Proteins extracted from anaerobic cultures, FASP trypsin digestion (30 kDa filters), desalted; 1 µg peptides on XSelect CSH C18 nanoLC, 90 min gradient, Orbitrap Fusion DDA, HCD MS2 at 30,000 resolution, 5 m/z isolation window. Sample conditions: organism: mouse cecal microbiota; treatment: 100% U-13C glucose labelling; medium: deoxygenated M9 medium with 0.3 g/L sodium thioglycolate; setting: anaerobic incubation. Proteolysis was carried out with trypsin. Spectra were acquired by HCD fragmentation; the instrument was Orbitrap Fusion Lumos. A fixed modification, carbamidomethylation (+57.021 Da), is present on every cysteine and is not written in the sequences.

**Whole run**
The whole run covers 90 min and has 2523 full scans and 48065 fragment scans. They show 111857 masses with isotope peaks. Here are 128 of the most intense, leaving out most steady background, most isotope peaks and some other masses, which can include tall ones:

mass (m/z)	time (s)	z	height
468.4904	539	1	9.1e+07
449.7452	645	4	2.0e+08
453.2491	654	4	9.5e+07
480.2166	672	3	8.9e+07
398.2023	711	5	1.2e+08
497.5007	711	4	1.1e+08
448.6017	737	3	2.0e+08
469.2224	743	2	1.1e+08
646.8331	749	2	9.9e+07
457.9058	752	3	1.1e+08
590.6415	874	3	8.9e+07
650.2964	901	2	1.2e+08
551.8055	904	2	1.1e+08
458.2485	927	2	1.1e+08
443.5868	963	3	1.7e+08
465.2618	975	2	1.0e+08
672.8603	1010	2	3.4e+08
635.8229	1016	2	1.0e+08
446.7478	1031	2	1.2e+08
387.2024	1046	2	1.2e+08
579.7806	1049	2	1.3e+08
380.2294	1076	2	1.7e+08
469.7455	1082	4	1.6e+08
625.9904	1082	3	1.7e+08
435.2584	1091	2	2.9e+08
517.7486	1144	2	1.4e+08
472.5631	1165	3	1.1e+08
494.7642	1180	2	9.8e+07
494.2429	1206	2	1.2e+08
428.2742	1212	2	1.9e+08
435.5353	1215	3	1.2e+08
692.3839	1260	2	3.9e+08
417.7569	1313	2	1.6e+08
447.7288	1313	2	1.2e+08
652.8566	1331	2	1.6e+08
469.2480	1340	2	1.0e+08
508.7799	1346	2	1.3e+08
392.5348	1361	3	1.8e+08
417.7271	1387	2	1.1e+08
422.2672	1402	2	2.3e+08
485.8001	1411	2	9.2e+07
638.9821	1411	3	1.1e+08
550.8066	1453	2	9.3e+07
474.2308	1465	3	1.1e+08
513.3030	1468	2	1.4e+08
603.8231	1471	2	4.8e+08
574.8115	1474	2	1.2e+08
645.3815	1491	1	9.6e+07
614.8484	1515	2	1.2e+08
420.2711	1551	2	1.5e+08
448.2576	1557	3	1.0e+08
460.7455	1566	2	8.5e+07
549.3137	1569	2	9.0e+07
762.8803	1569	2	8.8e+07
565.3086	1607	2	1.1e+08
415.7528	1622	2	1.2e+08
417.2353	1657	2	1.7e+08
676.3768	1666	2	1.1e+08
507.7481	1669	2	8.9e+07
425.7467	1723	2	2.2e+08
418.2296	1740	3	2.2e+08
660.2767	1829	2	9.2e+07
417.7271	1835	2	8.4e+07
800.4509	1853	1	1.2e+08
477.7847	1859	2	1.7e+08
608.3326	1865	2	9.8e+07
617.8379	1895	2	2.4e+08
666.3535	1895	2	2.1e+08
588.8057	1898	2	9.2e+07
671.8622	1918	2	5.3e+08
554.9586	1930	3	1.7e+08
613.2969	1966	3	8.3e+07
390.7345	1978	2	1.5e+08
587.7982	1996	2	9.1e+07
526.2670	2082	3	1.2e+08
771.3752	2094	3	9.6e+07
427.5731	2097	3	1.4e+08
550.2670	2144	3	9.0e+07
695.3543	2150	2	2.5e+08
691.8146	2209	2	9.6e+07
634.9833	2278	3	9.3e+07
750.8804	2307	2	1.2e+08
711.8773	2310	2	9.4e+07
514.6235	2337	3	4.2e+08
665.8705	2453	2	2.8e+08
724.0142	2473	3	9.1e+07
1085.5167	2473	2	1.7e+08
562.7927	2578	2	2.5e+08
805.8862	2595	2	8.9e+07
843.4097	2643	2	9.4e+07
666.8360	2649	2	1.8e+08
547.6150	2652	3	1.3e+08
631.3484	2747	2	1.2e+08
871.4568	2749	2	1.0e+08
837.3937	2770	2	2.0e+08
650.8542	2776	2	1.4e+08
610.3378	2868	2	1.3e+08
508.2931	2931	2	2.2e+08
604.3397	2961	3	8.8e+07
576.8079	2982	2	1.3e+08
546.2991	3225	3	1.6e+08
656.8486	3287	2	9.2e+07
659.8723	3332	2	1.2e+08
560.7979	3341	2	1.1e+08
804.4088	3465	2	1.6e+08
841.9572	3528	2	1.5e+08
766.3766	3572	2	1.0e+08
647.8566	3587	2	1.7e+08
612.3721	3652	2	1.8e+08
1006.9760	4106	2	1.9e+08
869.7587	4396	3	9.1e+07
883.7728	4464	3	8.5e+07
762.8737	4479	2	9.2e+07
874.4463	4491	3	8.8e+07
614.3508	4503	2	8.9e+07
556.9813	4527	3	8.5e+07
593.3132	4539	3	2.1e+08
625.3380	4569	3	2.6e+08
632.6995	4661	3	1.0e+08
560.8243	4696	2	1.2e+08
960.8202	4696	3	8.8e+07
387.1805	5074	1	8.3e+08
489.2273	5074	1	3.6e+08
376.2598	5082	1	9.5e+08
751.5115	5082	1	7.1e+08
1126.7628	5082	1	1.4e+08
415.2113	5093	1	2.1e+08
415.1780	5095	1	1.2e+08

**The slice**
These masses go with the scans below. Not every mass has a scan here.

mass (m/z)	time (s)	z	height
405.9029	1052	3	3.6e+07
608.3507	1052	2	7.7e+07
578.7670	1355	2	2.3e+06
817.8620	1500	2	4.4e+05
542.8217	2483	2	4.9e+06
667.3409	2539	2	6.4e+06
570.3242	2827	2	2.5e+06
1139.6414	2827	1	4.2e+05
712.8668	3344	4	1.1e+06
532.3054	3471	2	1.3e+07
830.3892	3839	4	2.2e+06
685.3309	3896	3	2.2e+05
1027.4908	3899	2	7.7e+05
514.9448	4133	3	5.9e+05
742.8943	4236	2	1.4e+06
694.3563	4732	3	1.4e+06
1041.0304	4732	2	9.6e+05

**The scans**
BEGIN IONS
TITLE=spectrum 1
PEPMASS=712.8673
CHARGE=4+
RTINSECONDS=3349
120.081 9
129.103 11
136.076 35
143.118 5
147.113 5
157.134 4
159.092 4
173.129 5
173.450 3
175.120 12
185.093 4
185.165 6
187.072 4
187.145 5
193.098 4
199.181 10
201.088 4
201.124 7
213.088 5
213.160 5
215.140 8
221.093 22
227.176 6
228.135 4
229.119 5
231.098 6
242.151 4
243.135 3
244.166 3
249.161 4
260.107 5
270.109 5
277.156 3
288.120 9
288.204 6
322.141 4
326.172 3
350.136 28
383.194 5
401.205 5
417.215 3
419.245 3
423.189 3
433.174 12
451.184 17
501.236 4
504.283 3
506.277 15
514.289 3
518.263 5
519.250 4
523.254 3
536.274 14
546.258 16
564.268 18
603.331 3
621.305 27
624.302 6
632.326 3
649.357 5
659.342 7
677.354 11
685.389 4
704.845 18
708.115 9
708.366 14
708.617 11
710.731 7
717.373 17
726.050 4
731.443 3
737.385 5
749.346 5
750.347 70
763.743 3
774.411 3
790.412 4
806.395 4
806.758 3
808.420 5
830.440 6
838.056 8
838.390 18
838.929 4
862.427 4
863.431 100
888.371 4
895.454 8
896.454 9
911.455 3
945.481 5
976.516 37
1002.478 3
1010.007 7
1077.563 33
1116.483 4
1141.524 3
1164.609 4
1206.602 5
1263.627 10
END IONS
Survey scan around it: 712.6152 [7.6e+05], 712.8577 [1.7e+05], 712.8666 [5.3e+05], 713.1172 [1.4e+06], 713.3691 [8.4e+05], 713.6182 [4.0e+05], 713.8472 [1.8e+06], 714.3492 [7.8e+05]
Fragment ions: 175.120 -> y1 +R, 288.204 -> y2 +L, 419.245 -> y3 +M, 506.277 -> y4 +S, 603.331 -> y5 +P, 717.373 -> y7 +GG, 945.481 -> y9 +DI, 231.098 -> b2 +ET, 774.411 -> b14(2+), 838.929 -> b15(2+) +E, 1010.007 -> b18(2+) +NID, 213.088 -> b2-H2O, 1206.602 -> b23-H2O(2+), 708.366 -> parent-H2O(4+), 708.617 -> parent-NH3(4+)
Interpretation: ETVQKPGVSHEEIIENIDIGGPSMLR
Posterior probability: 90%

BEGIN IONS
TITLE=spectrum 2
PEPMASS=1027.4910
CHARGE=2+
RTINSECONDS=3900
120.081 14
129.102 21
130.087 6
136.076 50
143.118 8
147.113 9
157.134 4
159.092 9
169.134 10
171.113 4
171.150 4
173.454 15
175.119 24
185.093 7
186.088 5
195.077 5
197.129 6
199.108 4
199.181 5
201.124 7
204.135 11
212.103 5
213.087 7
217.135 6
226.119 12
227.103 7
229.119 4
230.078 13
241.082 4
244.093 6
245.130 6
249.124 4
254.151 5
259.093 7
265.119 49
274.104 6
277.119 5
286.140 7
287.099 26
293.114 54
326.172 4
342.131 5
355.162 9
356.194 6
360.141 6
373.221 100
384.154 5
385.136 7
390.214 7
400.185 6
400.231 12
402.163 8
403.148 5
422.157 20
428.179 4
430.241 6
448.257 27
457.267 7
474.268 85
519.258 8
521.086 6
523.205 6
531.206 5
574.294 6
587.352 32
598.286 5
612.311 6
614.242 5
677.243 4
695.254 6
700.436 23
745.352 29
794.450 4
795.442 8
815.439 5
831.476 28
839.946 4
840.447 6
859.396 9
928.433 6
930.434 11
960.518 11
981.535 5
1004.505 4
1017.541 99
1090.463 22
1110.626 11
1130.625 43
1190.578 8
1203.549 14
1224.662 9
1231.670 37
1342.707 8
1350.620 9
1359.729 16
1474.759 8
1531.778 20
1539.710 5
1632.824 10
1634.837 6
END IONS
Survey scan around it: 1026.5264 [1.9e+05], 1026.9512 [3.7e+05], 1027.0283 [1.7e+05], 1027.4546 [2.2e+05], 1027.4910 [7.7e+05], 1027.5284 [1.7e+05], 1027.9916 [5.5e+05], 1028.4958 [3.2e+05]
Fragment ions: 175.119 -> y1 +R, 373.221 -> y3 +PT, 474.268 -> y4 +T, 587.352 -> y5 +L, 700.436 -> y6 +L, 831.476 -> y7 +M, 960.518 -> y8 +E, 1017.541 -> y9 +G, 1130.625 -> y10 +L, 1231.670 -> y11 +T, 1359.729 -> y12 +Q, 1474.759 -> y13 +D, 1531.778 -> y14 +G, 1632.824 -> y15 +T, 293.114 -> b2 +YE, 422.157 -> b3 +E, 523.205 -> b4 +T, 695.254 -> b6 +GD, 356.194 -> y3-NH3, 1342.707 -> y12-NH3, 677.243 -> b6-H2O, 265.119 -> a2, 143.118 -> LG-CO internal, 171.113 -> LG internal, 199.108 -> TP internal, 217.135 -> ML-CO internal, 241.082 -> EE-H2O internal, 244.093 -> DQ internal, 245.130 -> ML internal, 259.093 -> EE internal, 274.104 -> TGD internal, 342.131 -> EET-H2O internal, 360.141 -> EET internal, 402.163 -> TGDQ internal, 403.148 -> ETGD internal, 136.076 -> imm Y
Interpretation: YEETGDQTLGEMLLTPTR
Posterior probability: 99%

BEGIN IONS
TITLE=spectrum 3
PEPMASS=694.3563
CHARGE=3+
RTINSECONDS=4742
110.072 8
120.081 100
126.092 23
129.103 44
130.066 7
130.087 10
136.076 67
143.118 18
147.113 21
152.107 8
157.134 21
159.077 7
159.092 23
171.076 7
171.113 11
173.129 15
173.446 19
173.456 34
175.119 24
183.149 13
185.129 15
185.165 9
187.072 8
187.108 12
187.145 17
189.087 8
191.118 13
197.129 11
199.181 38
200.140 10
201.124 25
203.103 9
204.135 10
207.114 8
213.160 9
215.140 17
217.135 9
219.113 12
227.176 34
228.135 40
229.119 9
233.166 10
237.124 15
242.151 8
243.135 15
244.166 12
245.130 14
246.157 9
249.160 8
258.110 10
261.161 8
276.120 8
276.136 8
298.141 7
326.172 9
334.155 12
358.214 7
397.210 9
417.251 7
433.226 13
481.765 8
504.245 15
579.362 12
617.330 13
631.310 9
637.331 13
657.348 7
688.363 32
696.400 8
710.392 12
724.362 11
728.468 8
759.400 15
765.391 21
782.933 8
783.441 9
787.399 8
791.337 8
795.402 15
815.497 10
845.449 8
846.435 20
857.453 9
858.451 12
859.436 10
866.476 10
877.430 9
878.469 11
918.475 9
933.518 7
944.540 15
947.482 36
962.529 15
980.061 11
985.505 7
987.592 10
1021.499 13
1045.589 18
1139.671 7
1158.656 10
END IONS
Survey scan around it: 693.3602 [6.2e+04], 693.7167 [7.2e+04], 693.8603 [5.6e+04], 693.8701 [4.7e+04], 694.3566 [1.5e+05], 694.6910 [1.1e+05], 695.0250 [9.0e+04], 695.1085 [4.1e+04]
Fragment ions: 175.119 -> y1 +R, 246.157 -> y2 +A, 504.245 -> y4 +EE, 617.330 -> y5 +L, 688.363 -> y6 +A, 759.400 -> y7 +A, 846.435 -> y8 +S, 947.482 -> y9 +T, 228.135 -> b2 +LN, 787.399 -> b7, 858.451 -> b8 +A, 1021.499 -> b9 +Y, 918.475 -> y17-H2O(2+), 200.140 -> a2, 242.151 -> AVA internal, 298.141 -> PEA internal, 397.210 -> PEAV internal, 631.310 -> PEAVAY internal, 136.076 -> imm Y
Interpretation: LNYPEAVAYITSAALEEAR
Posterior probability: 99%

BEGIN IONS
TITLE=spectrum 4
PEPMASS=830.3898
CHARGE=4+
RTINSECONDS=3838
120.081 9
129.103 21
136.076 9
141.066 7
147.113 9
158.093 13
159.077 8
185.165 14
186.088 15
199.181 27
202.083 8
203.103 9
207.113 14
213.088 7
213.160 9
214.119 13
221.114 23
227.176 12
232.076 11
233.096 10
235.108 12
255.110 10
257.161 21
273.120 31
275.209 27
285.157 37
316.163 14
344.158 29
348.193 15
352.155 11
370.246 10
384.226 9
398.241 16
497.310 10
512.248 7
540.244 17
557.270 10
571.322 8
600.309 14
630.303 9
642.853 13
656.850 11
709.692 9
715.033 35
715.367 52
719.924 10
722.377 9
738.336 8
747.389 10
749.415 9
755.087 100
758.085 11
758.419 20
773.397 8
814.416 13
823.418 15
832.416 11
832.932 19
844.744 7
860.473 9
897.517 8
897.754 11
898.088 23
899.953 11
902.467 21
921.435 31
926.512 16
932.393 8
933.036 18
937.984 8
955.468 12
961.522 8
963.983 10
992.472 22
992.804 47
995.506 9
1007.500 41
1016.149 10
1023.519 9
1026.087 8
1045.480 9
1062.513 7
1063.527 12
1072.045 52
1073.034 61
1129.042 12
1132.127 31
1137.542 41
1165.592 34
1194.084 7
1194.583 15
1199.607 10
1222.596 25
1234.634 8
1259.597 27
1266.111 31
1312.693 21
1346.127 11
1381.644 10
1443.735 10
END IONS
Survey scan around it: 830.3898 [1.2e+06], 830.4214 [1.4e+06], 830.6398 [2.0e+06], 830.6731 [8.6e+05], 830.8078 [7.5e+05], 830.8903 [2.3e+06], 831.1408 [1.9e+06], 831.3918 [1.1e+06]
Fragment ions: 147.113 -> y1 +K, 275.209 -> y2 +K, 747.389 -> y6, 860.473 -> y7 +L, 961.522 -> y8 +T, 1234.634 -> y10 +SW, 899.953 -> y15(2+), 600.309 -> y15(3+), 963.983 -> y16(2+) +Q, 1007.500 -> y17(2+) +S, 1137.542 -> y19(2+) +EM, 1194.084 -> y20(2+) +L, 1222.596 -> y21(2+) +G, 1266.111 -> y22(2+) +S, 1346.127 -> y23(2+) +C, 897.754 -> y23(3+), 1381.644 -> y24(2+) +A, 921.435 -> y24(3+), 992.472 -> y27(3+) +GGV, 1016.149 -> y28(3+) +A, 159.077 -> b2 +AS, 273.120 -> b3 +N, 344.158 -> b4 +A, 557.270 -> b7 +GGV, 932.393 -> b11, 1045.480 -> b12 +L, 129.103 -> y1-H2O, 955.468 -> y16-NH3(2+), 141.066 -> b2-H2O, 255.110 -> b3-H2O, 540.244 -> b7-NH3, 316.163 -> a4, 186.088 -> AGG internal, 214.119 -> GGV internal, 285.157 -> AGGV internal, 898.088 -> y23(3+) M+1, 992.804 -> y27(3+) M+1, 1194.583 -> y20(2+) M+1
Interpretation: ASNAGGVACSGLEMSQNAEHLSWTLEEVDKK
Posterior probability: 99%

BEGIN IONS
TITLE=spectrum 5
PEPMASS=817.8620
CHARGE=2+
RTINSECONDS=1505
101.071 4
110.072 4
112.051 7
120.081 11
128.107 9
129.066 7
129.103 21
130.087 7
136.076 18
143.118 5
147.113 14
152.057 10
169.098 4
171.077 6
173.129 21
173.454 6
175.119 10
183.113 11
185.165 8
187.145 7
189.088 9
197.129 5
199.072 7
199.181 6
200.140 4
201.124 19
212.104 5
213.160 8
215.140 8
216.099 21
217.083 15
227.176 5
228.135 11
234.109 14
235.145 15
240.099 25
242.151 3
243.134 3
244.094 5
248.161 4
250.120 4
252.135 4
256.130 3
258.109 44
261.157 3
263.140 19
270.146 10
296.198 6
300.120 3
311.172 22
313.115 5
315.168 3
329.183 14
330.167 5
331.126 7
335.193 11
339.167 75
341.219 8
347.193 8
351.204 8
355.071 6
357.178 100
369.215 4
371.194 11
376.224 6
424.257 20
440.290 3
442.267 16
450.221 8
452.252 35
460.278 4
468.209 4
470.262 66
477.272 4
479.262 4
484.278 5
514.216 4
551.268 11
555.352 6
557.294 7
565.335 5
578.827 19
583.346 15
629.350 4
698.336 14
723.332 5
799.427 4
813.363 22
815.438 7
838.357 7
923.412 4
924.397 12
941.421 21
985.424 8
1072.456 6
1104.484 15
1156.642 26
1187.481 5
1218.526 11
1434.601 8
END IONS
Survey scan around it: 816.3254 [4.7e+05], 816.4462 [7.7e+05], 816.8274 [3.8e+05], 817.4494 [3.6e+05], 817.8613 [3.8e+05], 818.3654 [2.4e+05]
Fragment ions: 147.113 -> y1 +K, 248.161 -> y2 +T, 335.193 -> y3 +S, 450.221 -> y4 +D, 551.268 -> y5 +T, 698.336 -> y6 +F, 813.363 -> y7 +D, 941.421 -> y8 +Q, 1104.484 -> y9 +Y, 1218.526 -> y10 +N, 1434.601 -> y12 +SE, 201.124 -> b2 +VT, 129.103 -> y1-H2O, 130.087 -> y1-NH3, 923.412 -> y8-H2O, 924.397 -> y8-NH3, 183.113 -> b2-H2O, 270.146 -> b3-H2O, 514.216 -> b5-NH3, 173.129 -> a2, 313.115 -> SEN-H2O internal, 331.126 -> SEN internal, 101.071 -> imm Q, 120.081 -> imm F, 136.076 -> imm Y
Interpretation: VTSENYQDFTDSTK
Posterior probability: 99%

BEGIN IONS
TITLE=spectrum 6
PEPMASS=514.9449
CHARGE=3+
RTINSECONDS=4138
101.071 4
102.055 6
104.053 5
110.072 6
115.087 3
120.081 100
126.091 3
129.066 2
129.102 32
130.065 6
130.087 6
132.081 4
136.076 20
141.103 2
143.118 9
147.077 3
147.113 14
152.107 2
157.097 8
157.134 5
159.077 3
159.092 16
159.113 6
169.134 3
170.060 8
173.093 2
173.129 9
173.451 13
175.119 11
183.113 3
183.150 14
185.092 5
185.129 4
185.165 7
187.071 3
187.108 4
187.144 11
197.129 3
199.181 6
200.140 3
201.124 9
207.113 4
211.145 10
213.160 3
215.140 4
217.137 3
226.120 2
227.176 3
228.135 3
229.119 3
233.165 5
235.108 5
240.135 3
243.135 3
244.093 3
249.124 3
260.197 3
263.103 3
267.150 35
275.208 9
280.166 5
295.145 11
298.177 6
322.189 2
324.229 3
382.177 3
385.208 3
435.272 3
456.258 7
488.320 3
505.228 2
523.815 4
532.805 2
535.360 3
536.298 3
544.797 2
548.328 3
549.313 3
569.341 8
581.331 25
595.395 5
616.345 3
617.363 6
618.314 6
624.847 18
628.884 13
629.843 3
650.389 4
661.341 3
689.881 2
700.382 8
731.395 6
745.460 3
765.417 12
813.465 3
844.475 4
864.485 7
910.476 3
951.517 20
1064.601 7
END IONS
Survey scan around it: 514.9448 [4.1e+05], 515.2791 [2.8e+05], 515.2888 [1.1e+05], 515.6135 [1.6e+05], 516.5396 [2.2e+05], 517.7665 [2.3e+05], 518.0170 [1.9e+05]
Fragment ions: 147.113 -> y1 +K, 275.208 -> y2 +K, 535.360 -> y4 +FI, 650.389 -> y5 +D, 765.417 -> y6 +D, 864.485 -> y7 +V, 951.517 -> y8 +S, 1064.601 -> y9 +L, 532.805 -> y9(2+), 581.331 -> y10(2+) +P, 624.847 -> y11(2+) +S, 295.145 -> b2 +FF, 382.177 -> b3 +S, 129.102 -> y1-H2O, 130.087 -> y1-NH3, 661.341 -> b6-H2O, 267.150 -> a2, 280.166 -> SPL-H2O internal, 298.177 -> SPL internal, 385.208 -> SPLS internal, 120.081 -> imm F
Interpretation: FFSPLSVDDFIKK
Posterior probability: 99%

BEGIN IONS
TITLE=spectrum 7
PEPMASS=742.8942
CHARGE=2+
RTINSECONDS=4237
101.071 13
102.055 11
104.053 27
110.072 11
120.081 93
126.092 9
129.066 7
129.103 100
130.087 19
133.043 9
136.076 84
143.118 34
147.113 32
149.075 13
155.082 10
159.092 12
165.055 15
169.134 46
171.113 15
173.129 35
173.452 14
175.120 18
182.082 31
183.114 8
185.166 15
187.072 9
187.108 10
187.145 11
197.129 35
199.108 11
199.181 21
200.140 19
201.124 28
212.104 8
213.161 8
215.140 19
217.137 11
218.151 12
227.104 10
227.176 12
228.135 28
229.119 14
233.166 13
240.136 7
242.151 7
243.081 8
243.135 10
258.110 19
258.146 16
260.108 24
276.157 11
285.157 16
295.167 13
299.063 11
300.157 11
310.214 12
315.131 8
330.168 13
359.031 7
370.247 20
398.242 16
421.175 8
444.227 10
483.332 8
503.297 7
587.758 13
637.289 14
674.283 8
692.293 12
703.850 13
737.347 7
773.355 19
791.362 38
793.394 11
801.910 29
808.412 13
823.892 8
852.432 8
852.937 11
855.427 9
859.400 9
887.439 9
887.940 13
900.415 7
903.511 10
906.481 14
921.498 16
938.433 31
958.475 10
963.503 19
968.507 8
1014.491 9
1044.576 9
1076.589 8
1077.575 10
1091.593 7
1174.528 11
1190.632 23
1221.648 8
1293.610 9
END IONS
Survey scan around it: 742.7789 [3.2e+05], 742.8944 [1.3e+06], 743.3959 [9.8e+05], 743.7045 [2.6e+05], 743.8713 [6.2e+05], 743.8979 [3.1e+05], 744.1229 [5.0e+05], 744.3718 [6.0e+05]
Fragment ions: 182.082 -> y1 +Y, 295.167 -> y2 +I, 793.394 -> b6, 906.481 -> b7 +L, 963.503 -> b8 +G, 1076.589 -> b9 +I, 1190.632 -> b11 +GG, 101.071 -> imm Q, 102.055 -> imm E, 104.053 -> imm M, 136.076 -> imm Y
Interpretation: MKQEYLLGIGGIY
Posterior probability: 85%

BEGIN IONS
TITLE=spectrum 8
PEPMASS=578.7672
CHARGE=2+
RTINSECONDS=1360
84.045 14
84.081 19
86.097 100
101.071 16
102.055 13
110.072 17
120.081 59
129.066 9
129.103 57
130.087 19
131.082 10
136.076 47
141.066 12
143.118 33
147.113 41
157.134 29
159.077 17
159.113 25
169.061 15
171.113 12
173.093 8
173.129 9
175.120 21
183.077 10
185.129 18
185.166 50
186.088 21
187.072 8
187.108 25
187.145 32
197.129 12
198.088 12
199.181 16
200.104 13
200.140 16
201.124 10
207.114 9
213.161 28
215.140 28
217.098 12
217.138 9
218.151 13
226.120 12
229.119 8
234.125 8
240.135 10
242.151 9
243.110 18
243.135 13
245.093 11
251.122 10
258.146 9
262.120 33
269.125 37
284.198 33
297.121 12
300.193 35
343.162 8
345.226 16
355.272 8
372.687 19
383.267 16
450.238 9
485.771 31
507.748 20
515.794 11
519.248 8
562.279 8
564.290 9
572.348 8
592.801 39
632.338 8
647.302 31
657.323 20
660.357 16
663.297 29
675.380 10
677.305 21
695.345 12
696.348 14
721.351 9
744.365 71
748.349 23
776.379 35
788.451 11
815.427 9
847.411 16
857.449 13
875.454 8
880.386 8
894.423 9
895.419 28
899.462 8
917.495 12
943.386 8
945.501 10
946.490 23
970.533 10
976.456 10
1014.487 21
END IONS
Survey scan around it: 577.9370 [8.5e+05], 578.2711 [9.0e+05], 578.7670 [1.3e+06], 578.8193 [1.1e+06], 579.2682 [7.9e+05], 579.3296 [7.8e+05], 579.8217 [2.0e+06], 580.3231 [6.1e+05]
Fragment ions: 147.113 -> y1 +K, 519.248 -> y4 +DQE, 647.302 -> y6 +GA, 748.349 -> y7 +T, 895.419 -> y8 +F, 262.120 -> b2 +FN, 129.103 -> y1-H2O, 130.087 -> y1-NH3, 258.146 -> y2-H2O, 245.093 -> b2-NH3, 234.125 -> a2, 84.045 -> imm E-H2O, 84.081 -> imm K-NH3, 101.071 -> imm Q, 102.055 -> imm E, 120.081 -> imm F
Interpretation: FNFTGADQEK
Posterior probability: 90%

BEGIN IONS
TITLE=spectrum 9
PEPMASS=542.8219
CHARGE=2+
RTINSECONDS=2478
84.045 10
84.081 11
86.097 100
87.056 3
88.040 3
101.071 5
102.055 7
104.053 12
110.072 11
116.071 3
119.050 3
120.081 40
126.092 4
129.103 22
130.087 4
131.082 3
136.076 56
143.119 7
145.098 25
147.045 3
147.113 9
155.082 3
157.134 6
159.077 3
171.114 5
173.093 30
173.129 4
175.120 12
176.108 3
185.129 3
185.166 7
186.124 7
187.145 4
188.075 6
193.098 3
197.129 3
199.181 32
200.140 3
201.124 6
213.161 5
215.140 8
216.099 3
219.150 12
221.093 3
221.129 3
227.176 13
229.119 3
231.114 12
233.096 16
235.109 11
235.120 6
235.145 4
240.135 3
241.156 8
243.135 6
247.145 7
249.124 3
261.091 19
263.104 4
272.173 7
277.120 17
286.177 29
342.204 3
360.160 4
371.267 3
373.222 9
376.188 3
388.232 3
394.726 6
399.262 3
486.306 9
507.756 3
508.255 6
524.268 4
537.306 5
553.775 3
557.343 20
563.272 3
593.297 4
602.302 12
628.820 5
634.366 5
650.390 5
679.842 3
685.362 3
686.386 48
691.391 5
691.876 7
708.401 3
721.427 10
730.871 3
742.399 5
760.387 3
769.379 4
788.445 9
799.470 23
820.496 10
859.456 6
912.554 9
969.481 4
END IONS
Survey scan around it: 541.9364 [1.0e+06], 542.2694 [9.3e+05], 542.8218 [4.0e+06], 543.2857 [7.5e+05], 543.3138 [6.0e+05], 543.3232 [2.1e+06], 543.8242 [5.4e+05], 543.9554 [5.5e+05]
Fragment ions: 175.120 -> y1 +R, 272.173 -> y2 +P, 373.222 -> y3 +T, 486.306 -> y4 +I, 557.343 -> y5 +A, 686.386 -> y6 +E, 799.470 -> y7 +I, 912.554 -> y8 +L, 173.093 -> b2 +TA, 286.177 -> b3 +L, 399.262 -> b4 +I, 155.082 -> b2-H2O, 145.098 -> a2, 371.267 -> a4, 84.045 -> imm E-H2O, 86.097 -> imm L/I, 102.055 -> imm E
Interpretation: TALIEAITPR
Posterior probability: 99%

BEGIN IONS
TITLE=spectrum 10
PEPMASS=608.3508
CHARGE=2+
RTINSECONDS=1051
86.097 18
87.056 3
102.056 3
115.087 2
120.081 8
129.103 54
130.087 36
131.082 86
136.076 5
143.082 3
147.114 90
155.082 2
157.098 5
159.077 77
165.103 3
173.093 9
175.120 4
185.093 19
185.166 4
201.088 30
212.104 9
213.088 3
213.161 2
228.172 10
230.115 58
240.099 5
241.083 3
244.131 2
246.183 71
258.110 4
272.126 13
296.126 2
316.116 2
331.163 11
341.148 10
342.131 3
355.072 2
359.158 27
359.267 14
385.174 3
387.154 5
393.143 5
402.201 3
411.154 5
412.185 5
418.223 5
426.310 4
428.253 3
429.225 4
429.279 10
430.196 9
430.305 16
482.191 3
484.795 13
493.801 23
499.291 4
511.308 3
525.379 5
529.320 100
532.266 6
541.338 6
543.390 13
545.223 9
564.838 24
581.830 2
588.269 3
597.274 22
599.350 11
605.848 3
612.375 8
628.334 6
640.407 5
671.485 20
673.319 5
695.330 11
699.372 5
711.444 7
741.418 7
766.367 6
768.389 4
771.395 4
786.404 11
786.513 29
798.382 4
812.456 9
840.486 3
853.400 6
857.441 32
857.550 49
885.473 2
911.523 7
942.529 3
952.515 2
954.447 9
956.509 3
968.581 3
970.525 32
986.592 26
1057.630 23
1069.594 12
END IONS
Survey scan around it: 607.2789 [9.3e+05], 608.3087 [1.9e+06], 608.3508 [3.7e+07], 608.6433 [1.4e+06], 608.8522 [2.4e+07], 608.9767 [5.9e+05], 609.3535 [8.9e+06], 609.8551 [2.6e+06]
Fragment ions: 147.114 -> y1 +K, 246.183 -> y2 +V, 359.267 -> y3 +I, 430.305 -> y4 +A, 543.390 -> y5 +L, 671.485 -> y6 +K, 786.513 -> y7 +D, 857.550 -> y8 +A, 429.279 -> y8(2+), 986.592 -> y9 +E, 493.801 -> y9(2+), 1057.630 -> y10 +A, 529.320 -> y10(2+), 564.838 -> y11(2+) +A, 159.077 -> b2 +SA, 230.115 -> b3 +A, 359.158 -> b4 +E, 430.196 -> b5 +A, 545.223 -> b6 +D, 673.319 -> b7 +K, 786.404 -> b8 +L, 857.441 -> b9 +A, 429.225 -> b9(2+), 970.525 -> b10 +I, 1069.594 -> b11 +V, 129.103 -> y1-H2O, 130.087 -> y1-NH3, 228.172 -> y2-H2O, 968.581 -> y9-H2O, 484.795 -> y9-H2O(2+), 212.104 -> b3-H2O, 341.148 -> b4-H2O, 412.185 -> b5-H2O, 768.389 -> b8-H2O, 952.515 -> b10-H2O, 131.082 -> a2, 331.163 -> a4, 402.201 -> a5, 942.529 -> a10, 599.350 -> parent-H2O(2+), 115.087 -> AA-CO internal, 143.082 -> AA internal, 173.093 -> AE-CO internal, 185.166 -> IV-CO internal, 201.088 -> AE internal, 213.161 -> IV internal, 244.131 -> DK internal, 272.126 -> AAE internal, 316.116 -> EAD internal, 387.154 -> AEAD internal, 426.310 -> KLAI internal, 428.253 -> ADKL internal, 86.097 -> imm L/I, 102.056 -> imm E
Interpretation: SAAEADKLAIVK
Posterior probability: 99%

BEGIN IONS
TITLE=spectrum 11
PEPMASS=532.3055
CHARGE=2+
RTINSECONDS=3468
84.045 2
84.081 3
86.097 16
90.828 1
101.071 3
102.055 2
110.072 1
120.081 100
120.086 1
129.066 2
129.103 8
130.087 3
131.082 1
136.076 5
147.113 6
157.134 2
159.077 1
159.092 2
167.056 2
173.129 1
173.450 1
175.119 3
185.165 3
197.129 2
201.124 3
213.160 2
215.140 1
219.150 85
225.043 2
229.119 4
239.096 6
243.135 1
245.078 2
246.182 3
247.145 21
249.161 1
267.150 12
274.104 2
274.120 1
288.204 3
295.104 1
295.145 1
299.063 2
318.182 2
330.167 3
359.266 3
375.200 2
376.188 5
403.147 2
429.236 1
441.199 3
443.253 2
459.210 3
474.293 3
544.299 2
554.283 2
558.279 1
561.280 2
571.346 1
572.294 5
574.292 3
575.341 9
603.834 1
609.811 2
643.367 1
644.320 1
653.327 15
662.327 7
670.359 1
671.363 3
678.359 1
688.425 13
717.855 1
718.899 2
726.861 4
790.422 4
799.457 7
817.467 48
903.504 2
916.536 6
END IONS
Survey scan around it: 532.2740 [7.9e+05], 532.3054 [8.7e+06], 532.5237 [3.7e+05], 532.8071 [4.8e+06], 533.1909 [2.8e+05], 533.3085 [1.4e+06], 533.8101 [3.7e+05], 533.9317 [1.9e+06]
Fragment ions: 147.113 -> y1 +K, 246.182 -> y2 +V, 359.266 -> y3 +L, 474.293 -> y4 +D, 575.341 -> y5 +T, 688.425 -> y6 +L, 817.467 -> y7 +E, 916.536 -> y8 +V, 247.145 -> b2 +FV, 376.188 -> b3 +E, 129.103 -> y1-H2O, 130.087 -> y1-NH3, 799.457 -> y7-H2O, 219.150 -> a2, 185.165 -> LV-CO internal, 197.129 -> LT-H2O internal, 201.124 -> VE-CO internal, 213.160 -> LV internal, 215.140 -> LT internal, 229.119 -> VE internal, 243.135 -> EL internal, 330.167 -> LTD internal, 429.236 -> TDLV internal, 443.253 -> VELT internal, 459.210 -> ELTD internal, 84.045 -> imm E-H2O, 84.081 -> imm K-NH3, 86.097 -> imm L/I, 102.055 -> imm E, 120.081 -> imm F
Interpretation: FVELTDLVK
Posterior probability: 99%

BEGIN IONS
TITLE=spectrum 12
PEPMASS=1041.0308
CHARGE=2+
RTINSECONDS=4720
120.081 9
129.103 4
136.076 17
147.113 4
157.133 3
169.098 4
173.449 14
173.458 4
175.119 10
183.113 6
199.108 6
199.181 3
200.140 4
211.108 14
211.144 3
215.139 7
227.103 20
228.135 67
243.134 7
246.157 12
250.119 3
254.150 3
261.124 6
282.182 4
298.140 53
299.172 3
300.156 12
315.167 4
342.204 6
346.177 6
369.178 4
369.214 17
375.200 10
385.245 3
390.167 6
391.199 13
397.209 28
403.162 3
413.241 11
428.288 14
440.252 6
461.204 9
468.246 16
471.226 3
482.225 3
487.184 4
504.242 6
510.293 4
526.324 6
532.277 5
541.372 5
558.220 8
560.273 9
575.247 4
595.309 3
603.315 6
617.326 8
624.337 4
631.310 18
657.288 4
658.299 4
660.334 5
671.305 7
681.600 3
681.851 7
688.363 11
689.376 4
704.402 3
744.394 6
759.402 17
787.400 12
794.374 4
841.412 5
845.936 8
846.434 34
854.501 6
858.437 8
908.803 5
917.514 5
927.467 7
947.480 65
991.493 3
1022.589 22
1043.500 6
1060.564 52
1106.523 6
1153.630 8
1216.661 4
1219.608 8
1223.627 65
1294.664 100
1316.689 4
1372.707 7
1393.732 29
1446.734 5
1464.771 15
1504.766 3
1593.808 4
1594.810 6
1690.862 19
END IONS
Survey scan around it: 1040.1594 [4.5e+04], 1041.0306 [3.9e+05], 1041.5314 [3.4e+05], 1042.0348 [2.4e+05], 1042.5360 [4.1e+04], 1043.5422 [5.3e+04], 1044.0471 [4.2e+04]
Same neutral mass as scan 3, in a different charge state and at about the same time. Recurring here: that scan's y1, y2, y4, y5, y6, y7, y8 and y9.
Fragment ions: 175.119 -> y1 +R, 246.157 -> y2 +A, 375.200 -> y3 +E, 504.242 -> y4 +E, 617.326 -> y5 +L, 688.363 -> y6 +A, 759.402 -> y7 +A, 846.434 -> y8 +S, 947.480 -> y9 +T, 1060.564 -> y10 +I, 1223.627 -> y11 +Y, 1294.664 -> y12 +A, 1393.732 -> y13 +V, 1464.771 -> y14 +A, 1593.808 -> y15 +E, 1690.862 -> y16 +P, 845.936 -> y16(2+), 927.467 -> y17(2+) +Y, 228.135 -> b2 +LN, 391.199 -> b3 +Y, 787.400 -> b7, 858.437 -> b8 +A, 603.315 -> y11-H2O(2+), 211.108 -> b2-NH3, 471.226 -> b4-NH3, 671.305 -> b6-NH3, 841.412 -> b8-NH3, 1446.734 -> b14-H2O, 200.140 -> a2, 199.108 -> PE-CO internal, 215.139 -> IT internal, 227.103 -> PE internal, 243.134 -> LE internal, 261.124 -> YP internal, 298.140 -> PEA internal, 300.156 -> EAV internal, 390.167 -> YPE internal, 397.209 -> PEAV internal, 461.204 -> YPEA internal, 468.246 -> PEAVA internal, 631.310 -> PEAVAY internal, 136.076 -> imm Y, 1594.810 -> y15 M+1
Interpretation: LNYPEAVAYITSAALEEAR
Posterior probability: 99%

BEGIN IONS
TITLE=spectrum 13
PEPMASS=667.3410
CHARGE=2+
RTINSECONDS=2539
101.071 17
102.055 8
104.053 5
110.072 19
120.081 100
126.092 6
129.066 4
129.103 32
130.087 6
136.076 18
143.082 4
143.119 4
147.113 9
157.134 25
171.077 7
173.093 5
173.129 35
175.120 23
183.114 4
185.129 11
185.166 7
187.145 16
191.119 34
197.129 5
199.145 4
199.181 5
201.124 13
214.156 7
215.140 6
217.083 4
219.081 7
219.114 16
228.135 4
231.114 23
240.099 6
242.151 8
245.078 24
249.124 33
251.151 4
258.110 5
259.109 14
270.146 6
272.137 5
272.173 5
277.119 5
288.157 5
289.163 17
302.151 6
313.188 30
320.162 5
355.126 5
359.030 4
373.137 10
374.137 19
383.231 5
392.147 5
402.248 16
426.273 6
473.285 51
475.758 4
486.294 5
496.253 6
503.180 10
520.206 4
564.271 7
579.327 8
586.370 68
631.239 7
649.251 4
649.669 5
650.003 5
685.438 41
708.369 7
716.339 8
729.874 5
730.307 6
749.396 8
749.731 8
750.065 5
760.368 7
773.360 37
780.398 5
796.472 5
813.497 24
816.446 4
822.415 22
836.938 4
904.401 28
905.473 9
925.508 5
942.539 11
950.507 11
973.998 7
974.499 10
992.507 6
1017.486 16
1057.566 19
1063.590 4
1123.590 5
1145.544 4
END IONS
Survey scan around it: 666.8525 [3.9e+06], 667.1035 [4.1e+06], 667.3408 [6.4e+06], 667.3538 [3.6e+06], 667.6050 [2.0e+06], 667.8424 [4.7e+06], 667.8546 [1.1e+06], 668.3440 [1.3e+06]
Fragment ions: 175.120 -> y1 +R, 289.163 -> y2 +N, 402.248 -> y3 +I, 473.285 -> y4 +A, 586.370 -> y5 +I, 685.438 -> y6 +V, 813.497 -> y7 +Q, 942.539 -> y8 +E, 1057.566 -> y9 +D, 277.119 -> b2 +EF, 392.147 -> b3 +D, 649.251 -> b5 +EQ, 272.137 -> y2-NH3, 796.472 -> y7-NH3, 925.508 -> y8-NH3, 259.109 -> b2-H2O, 374.137 -> b3-H2O, 503.180 -> b4-H2O, 631.239 -> b5-H2O, 730.307 -> b6-H2O, 102.055 -> a1, 249.124 -> a2, 355.126 -> DEQ-H2O internal, 373.137 -> DEQ internal, 520.206 -> FDEQ internal, 101.071 -> imm Q, 120.081 -> imm F
Interpretation: EFDEQVIAINR
Posterior probability: 99%

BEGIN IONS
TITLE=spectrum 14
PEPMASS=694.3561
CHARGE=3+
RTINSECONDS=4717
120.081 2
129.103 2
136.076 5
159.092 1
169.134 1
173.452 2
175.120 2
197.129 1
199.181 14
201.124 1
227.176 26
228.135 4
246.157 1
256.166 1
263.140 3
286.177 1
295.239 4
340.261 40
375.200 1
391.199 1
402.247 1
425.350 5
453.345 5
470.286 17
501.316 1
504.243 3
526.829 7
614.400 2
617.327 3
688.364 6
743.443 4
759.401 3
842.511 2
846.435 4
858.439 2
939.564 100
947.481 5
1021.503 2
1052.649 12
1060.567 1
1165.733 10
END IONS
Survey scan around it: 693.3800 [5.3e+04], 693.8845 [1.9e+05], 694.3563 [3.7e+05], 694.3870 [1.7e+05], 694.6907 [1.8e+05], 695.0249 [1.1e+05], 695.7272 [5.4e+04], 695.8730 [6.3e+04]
Same neutral mass as scan 12, at another charge and at about the same time. Recurring here: that scan's y3, y4, y5, y6, y7, y8, y9 and y10.
Fragment ions: 175.120 -> y1 +R, 246.157 -> y2 +A, 375.200 -> y3 +E, 504.243 -> y4 +E, 617.327 -> y5 +L, 688.364 -> y6 +A, 759.401 -> y7 +A, 846.435 -> y8 +S, 947.481 -> y9 +T, 1060.567 -> y10 +I, 228.135 -> b2 +LN, 391.199 -> b3 +Y, 858.439 -> b8, 1021.503 -> b9 +Y, 136.076 -> imm Y
Interpretation: LNYPEAVAYITSAALEEAR
Posterior probability: 90%

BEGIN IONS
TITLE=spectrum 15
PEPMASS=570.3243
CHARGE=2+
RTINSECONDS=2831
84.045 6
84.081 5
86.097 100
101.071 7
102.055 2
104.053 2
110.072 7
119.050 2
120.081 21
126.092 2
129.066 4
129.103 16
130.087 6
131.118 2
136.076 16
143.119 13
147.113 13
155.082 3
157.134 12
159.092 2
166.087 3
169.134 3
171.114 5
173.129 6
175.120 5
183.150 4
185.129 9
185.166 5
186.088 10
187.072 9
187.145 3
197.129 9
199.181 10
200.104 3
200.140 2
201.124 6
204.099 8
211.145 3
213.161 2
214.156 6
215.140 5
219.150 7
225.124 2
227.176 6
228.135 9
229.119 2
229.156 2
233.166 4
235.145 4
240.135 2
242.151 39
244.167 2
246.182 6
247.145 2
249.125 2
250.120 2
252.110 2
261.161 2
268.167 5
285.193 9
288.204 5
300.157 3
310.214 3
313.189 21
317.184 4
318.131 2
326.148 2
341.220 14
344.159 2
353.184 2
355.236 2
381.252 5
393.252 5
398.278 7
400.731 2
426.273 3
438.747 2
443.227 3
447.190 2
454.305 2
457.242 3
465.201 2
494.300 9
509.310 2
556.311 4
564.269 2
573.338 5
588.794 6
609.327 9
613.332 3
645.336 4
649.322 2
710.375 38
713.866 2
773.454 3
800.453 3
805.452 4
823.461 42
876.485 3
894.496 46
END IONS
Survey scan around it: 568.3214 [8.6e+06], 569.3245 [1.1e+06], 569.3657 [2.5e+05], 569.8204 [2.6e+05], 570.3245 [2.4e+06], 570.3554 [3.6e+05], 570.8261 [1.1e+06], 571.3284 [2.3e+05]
Fragment ions: 204.099 -> y2 +QG, 317.184 -> y3 +L, 201.124 -> b2 +LS, 457.242 -> b6, 556.311 -> b7 +V, 613.332 -> b8 +G, 186.088 -> y2-H2O, 187.072 -> y2-NH3, 300.157 -> y3-NH3, 240.135 -> b3-H2O, 805.452 -> b10-H2O, 173.129 -> a2, 200.104 -> AGA internal, 228.135 -> GAV internal, 268.167 -> GPI internal, 355.236 -> ILQ internal, 381.252 -> GPIL internal, 84.045 -> imm Q-NH3, 86.097 -> imm L/I, 101.071 -> imm Q
Interpretation: LSGAGAVGPILQG
Posterior probability: 85%

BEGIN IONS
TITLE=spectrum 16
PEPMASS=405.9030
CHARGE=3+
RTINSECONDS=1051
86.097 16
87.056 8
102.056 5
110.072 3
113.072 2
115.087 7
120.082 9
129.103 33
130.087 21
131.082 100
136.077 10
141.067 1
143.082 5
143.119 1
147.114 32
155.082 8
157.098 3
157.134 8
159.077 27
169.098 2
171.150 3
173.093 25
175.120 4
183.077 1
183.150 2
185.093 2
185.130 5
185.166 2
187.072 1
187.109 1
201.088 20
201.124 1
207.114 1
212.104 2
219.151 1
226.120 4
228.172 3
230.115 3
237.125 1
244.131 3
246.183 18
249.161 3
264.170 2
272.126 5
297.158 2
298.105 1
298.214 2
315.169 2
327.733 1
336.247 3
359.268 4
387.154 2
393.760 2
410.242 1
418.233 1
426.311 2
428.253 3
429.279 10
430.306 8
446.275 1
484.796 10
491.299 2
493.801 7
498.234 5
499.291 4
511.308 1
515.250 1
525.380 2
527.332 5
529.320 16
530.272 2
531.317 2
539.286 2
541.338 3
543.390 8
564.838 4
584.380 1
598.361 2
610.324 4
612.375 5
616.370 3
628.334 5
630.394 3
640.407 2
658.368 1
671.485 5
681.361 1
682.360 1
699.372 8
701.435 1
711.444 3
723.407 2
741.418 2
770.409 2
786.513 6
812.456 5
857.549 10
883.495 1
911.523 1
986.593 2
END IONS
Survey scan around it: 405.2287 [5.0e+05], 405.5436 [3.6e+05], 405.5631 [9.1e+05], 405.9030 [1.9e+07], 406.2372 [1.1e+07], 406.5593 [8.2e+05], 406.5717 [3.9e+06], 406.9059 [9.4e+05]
The same neutral mass as scan 10, at another charge and at about the same time. Shared peaks include that scan's y6, y7, y8, y8(2+), y9, y9(2+), y10(2+) and y11(2+).
Fragment ions: 147.114 -> y1 +K, 246.183 -> y2 +V, 359.268 -> y3 +I, 430.306 -> y4 +A, 543.390 -> y5 +L, 671.485 -> y6 +K, 336.247 -> y6(2+), 786.513 -> y7 +D, 393.760 -> y7(2+), 857.549 -> y8 +A, 429.279 -> y8(2+), 986.593 -> y9 +E, 493.801 -> y9(2+), 529.320 -> y10(2+) +A, 564.838 -> y11(2+) +A, 159.077 -> b2 +SA, 230.115 -> b3 +A, 129.103 -> y1-H2O, 130.087 -> y1-NH3, 228.172 -> y2-H2O, 327.733 -> y6-NH3(2+), 484.796 -> y9-H2O(2+), 141.067 -> b2-H2O, 212.104 -> b3-H2O, 131.082 -> a2, 115.087 -> AA-CO internal, 143.082 -> AA internal, 157.134 -> LA-CO internal, 173.093 -> AE-CO internal, 183.077 -> AE-H2O internal, 185.130 -> LA internal, 187.072 -> AD internal, 201.088 -> AE internal, 244.131 -> DK internal, 272.126 -> AAE internal, 298.214 -> LAI internal, 315.169 -> ADK internal, 387.154 -> AEAD internal, 426.311 -> KLAI internal, 428.253 -> ADKL internal, 86.097 -> imm L/I, 102.056 -> imm E
Interpretation: SAAEADKLAIVK
Posterior probability: 99%

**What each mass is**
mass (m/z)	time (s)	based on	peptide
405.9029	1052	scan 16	SAAEADKLAIVK
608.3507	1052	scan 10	SAAEADKLAIVK
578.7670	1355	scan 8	FNFTGADQEK
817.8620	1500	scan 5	VTSENYQDFTDSTK
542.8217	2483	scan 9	TALIEAITPR
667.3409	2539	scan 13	EFDEQVIAINR
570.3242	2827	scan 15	LSGAGAVGPILQG
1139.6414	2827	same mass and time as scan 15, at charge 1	LSGAGAVGPILQG
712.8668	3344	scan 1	ETVQKPGVSHEEIIENIDIGGPSMLR
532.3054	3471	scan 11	FVELTDLVK
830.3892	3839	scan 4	ASNAGGVACSGLEMSQNAEHLSWTLEEVDKK
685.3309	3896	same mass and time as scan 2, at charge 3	YEETGDQTLGEMLLTPTR
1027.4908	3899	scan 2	YEETGDQTLGEMLLTPTR
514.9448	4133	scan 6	FFSPLSVDDFIKK
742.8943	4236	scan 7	MKQEYLLGIGGIY
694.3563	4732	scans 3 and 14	LNYPEAVAYITSAALEEAR
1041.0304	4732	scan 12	LNYPEAVAYITSAALEEAR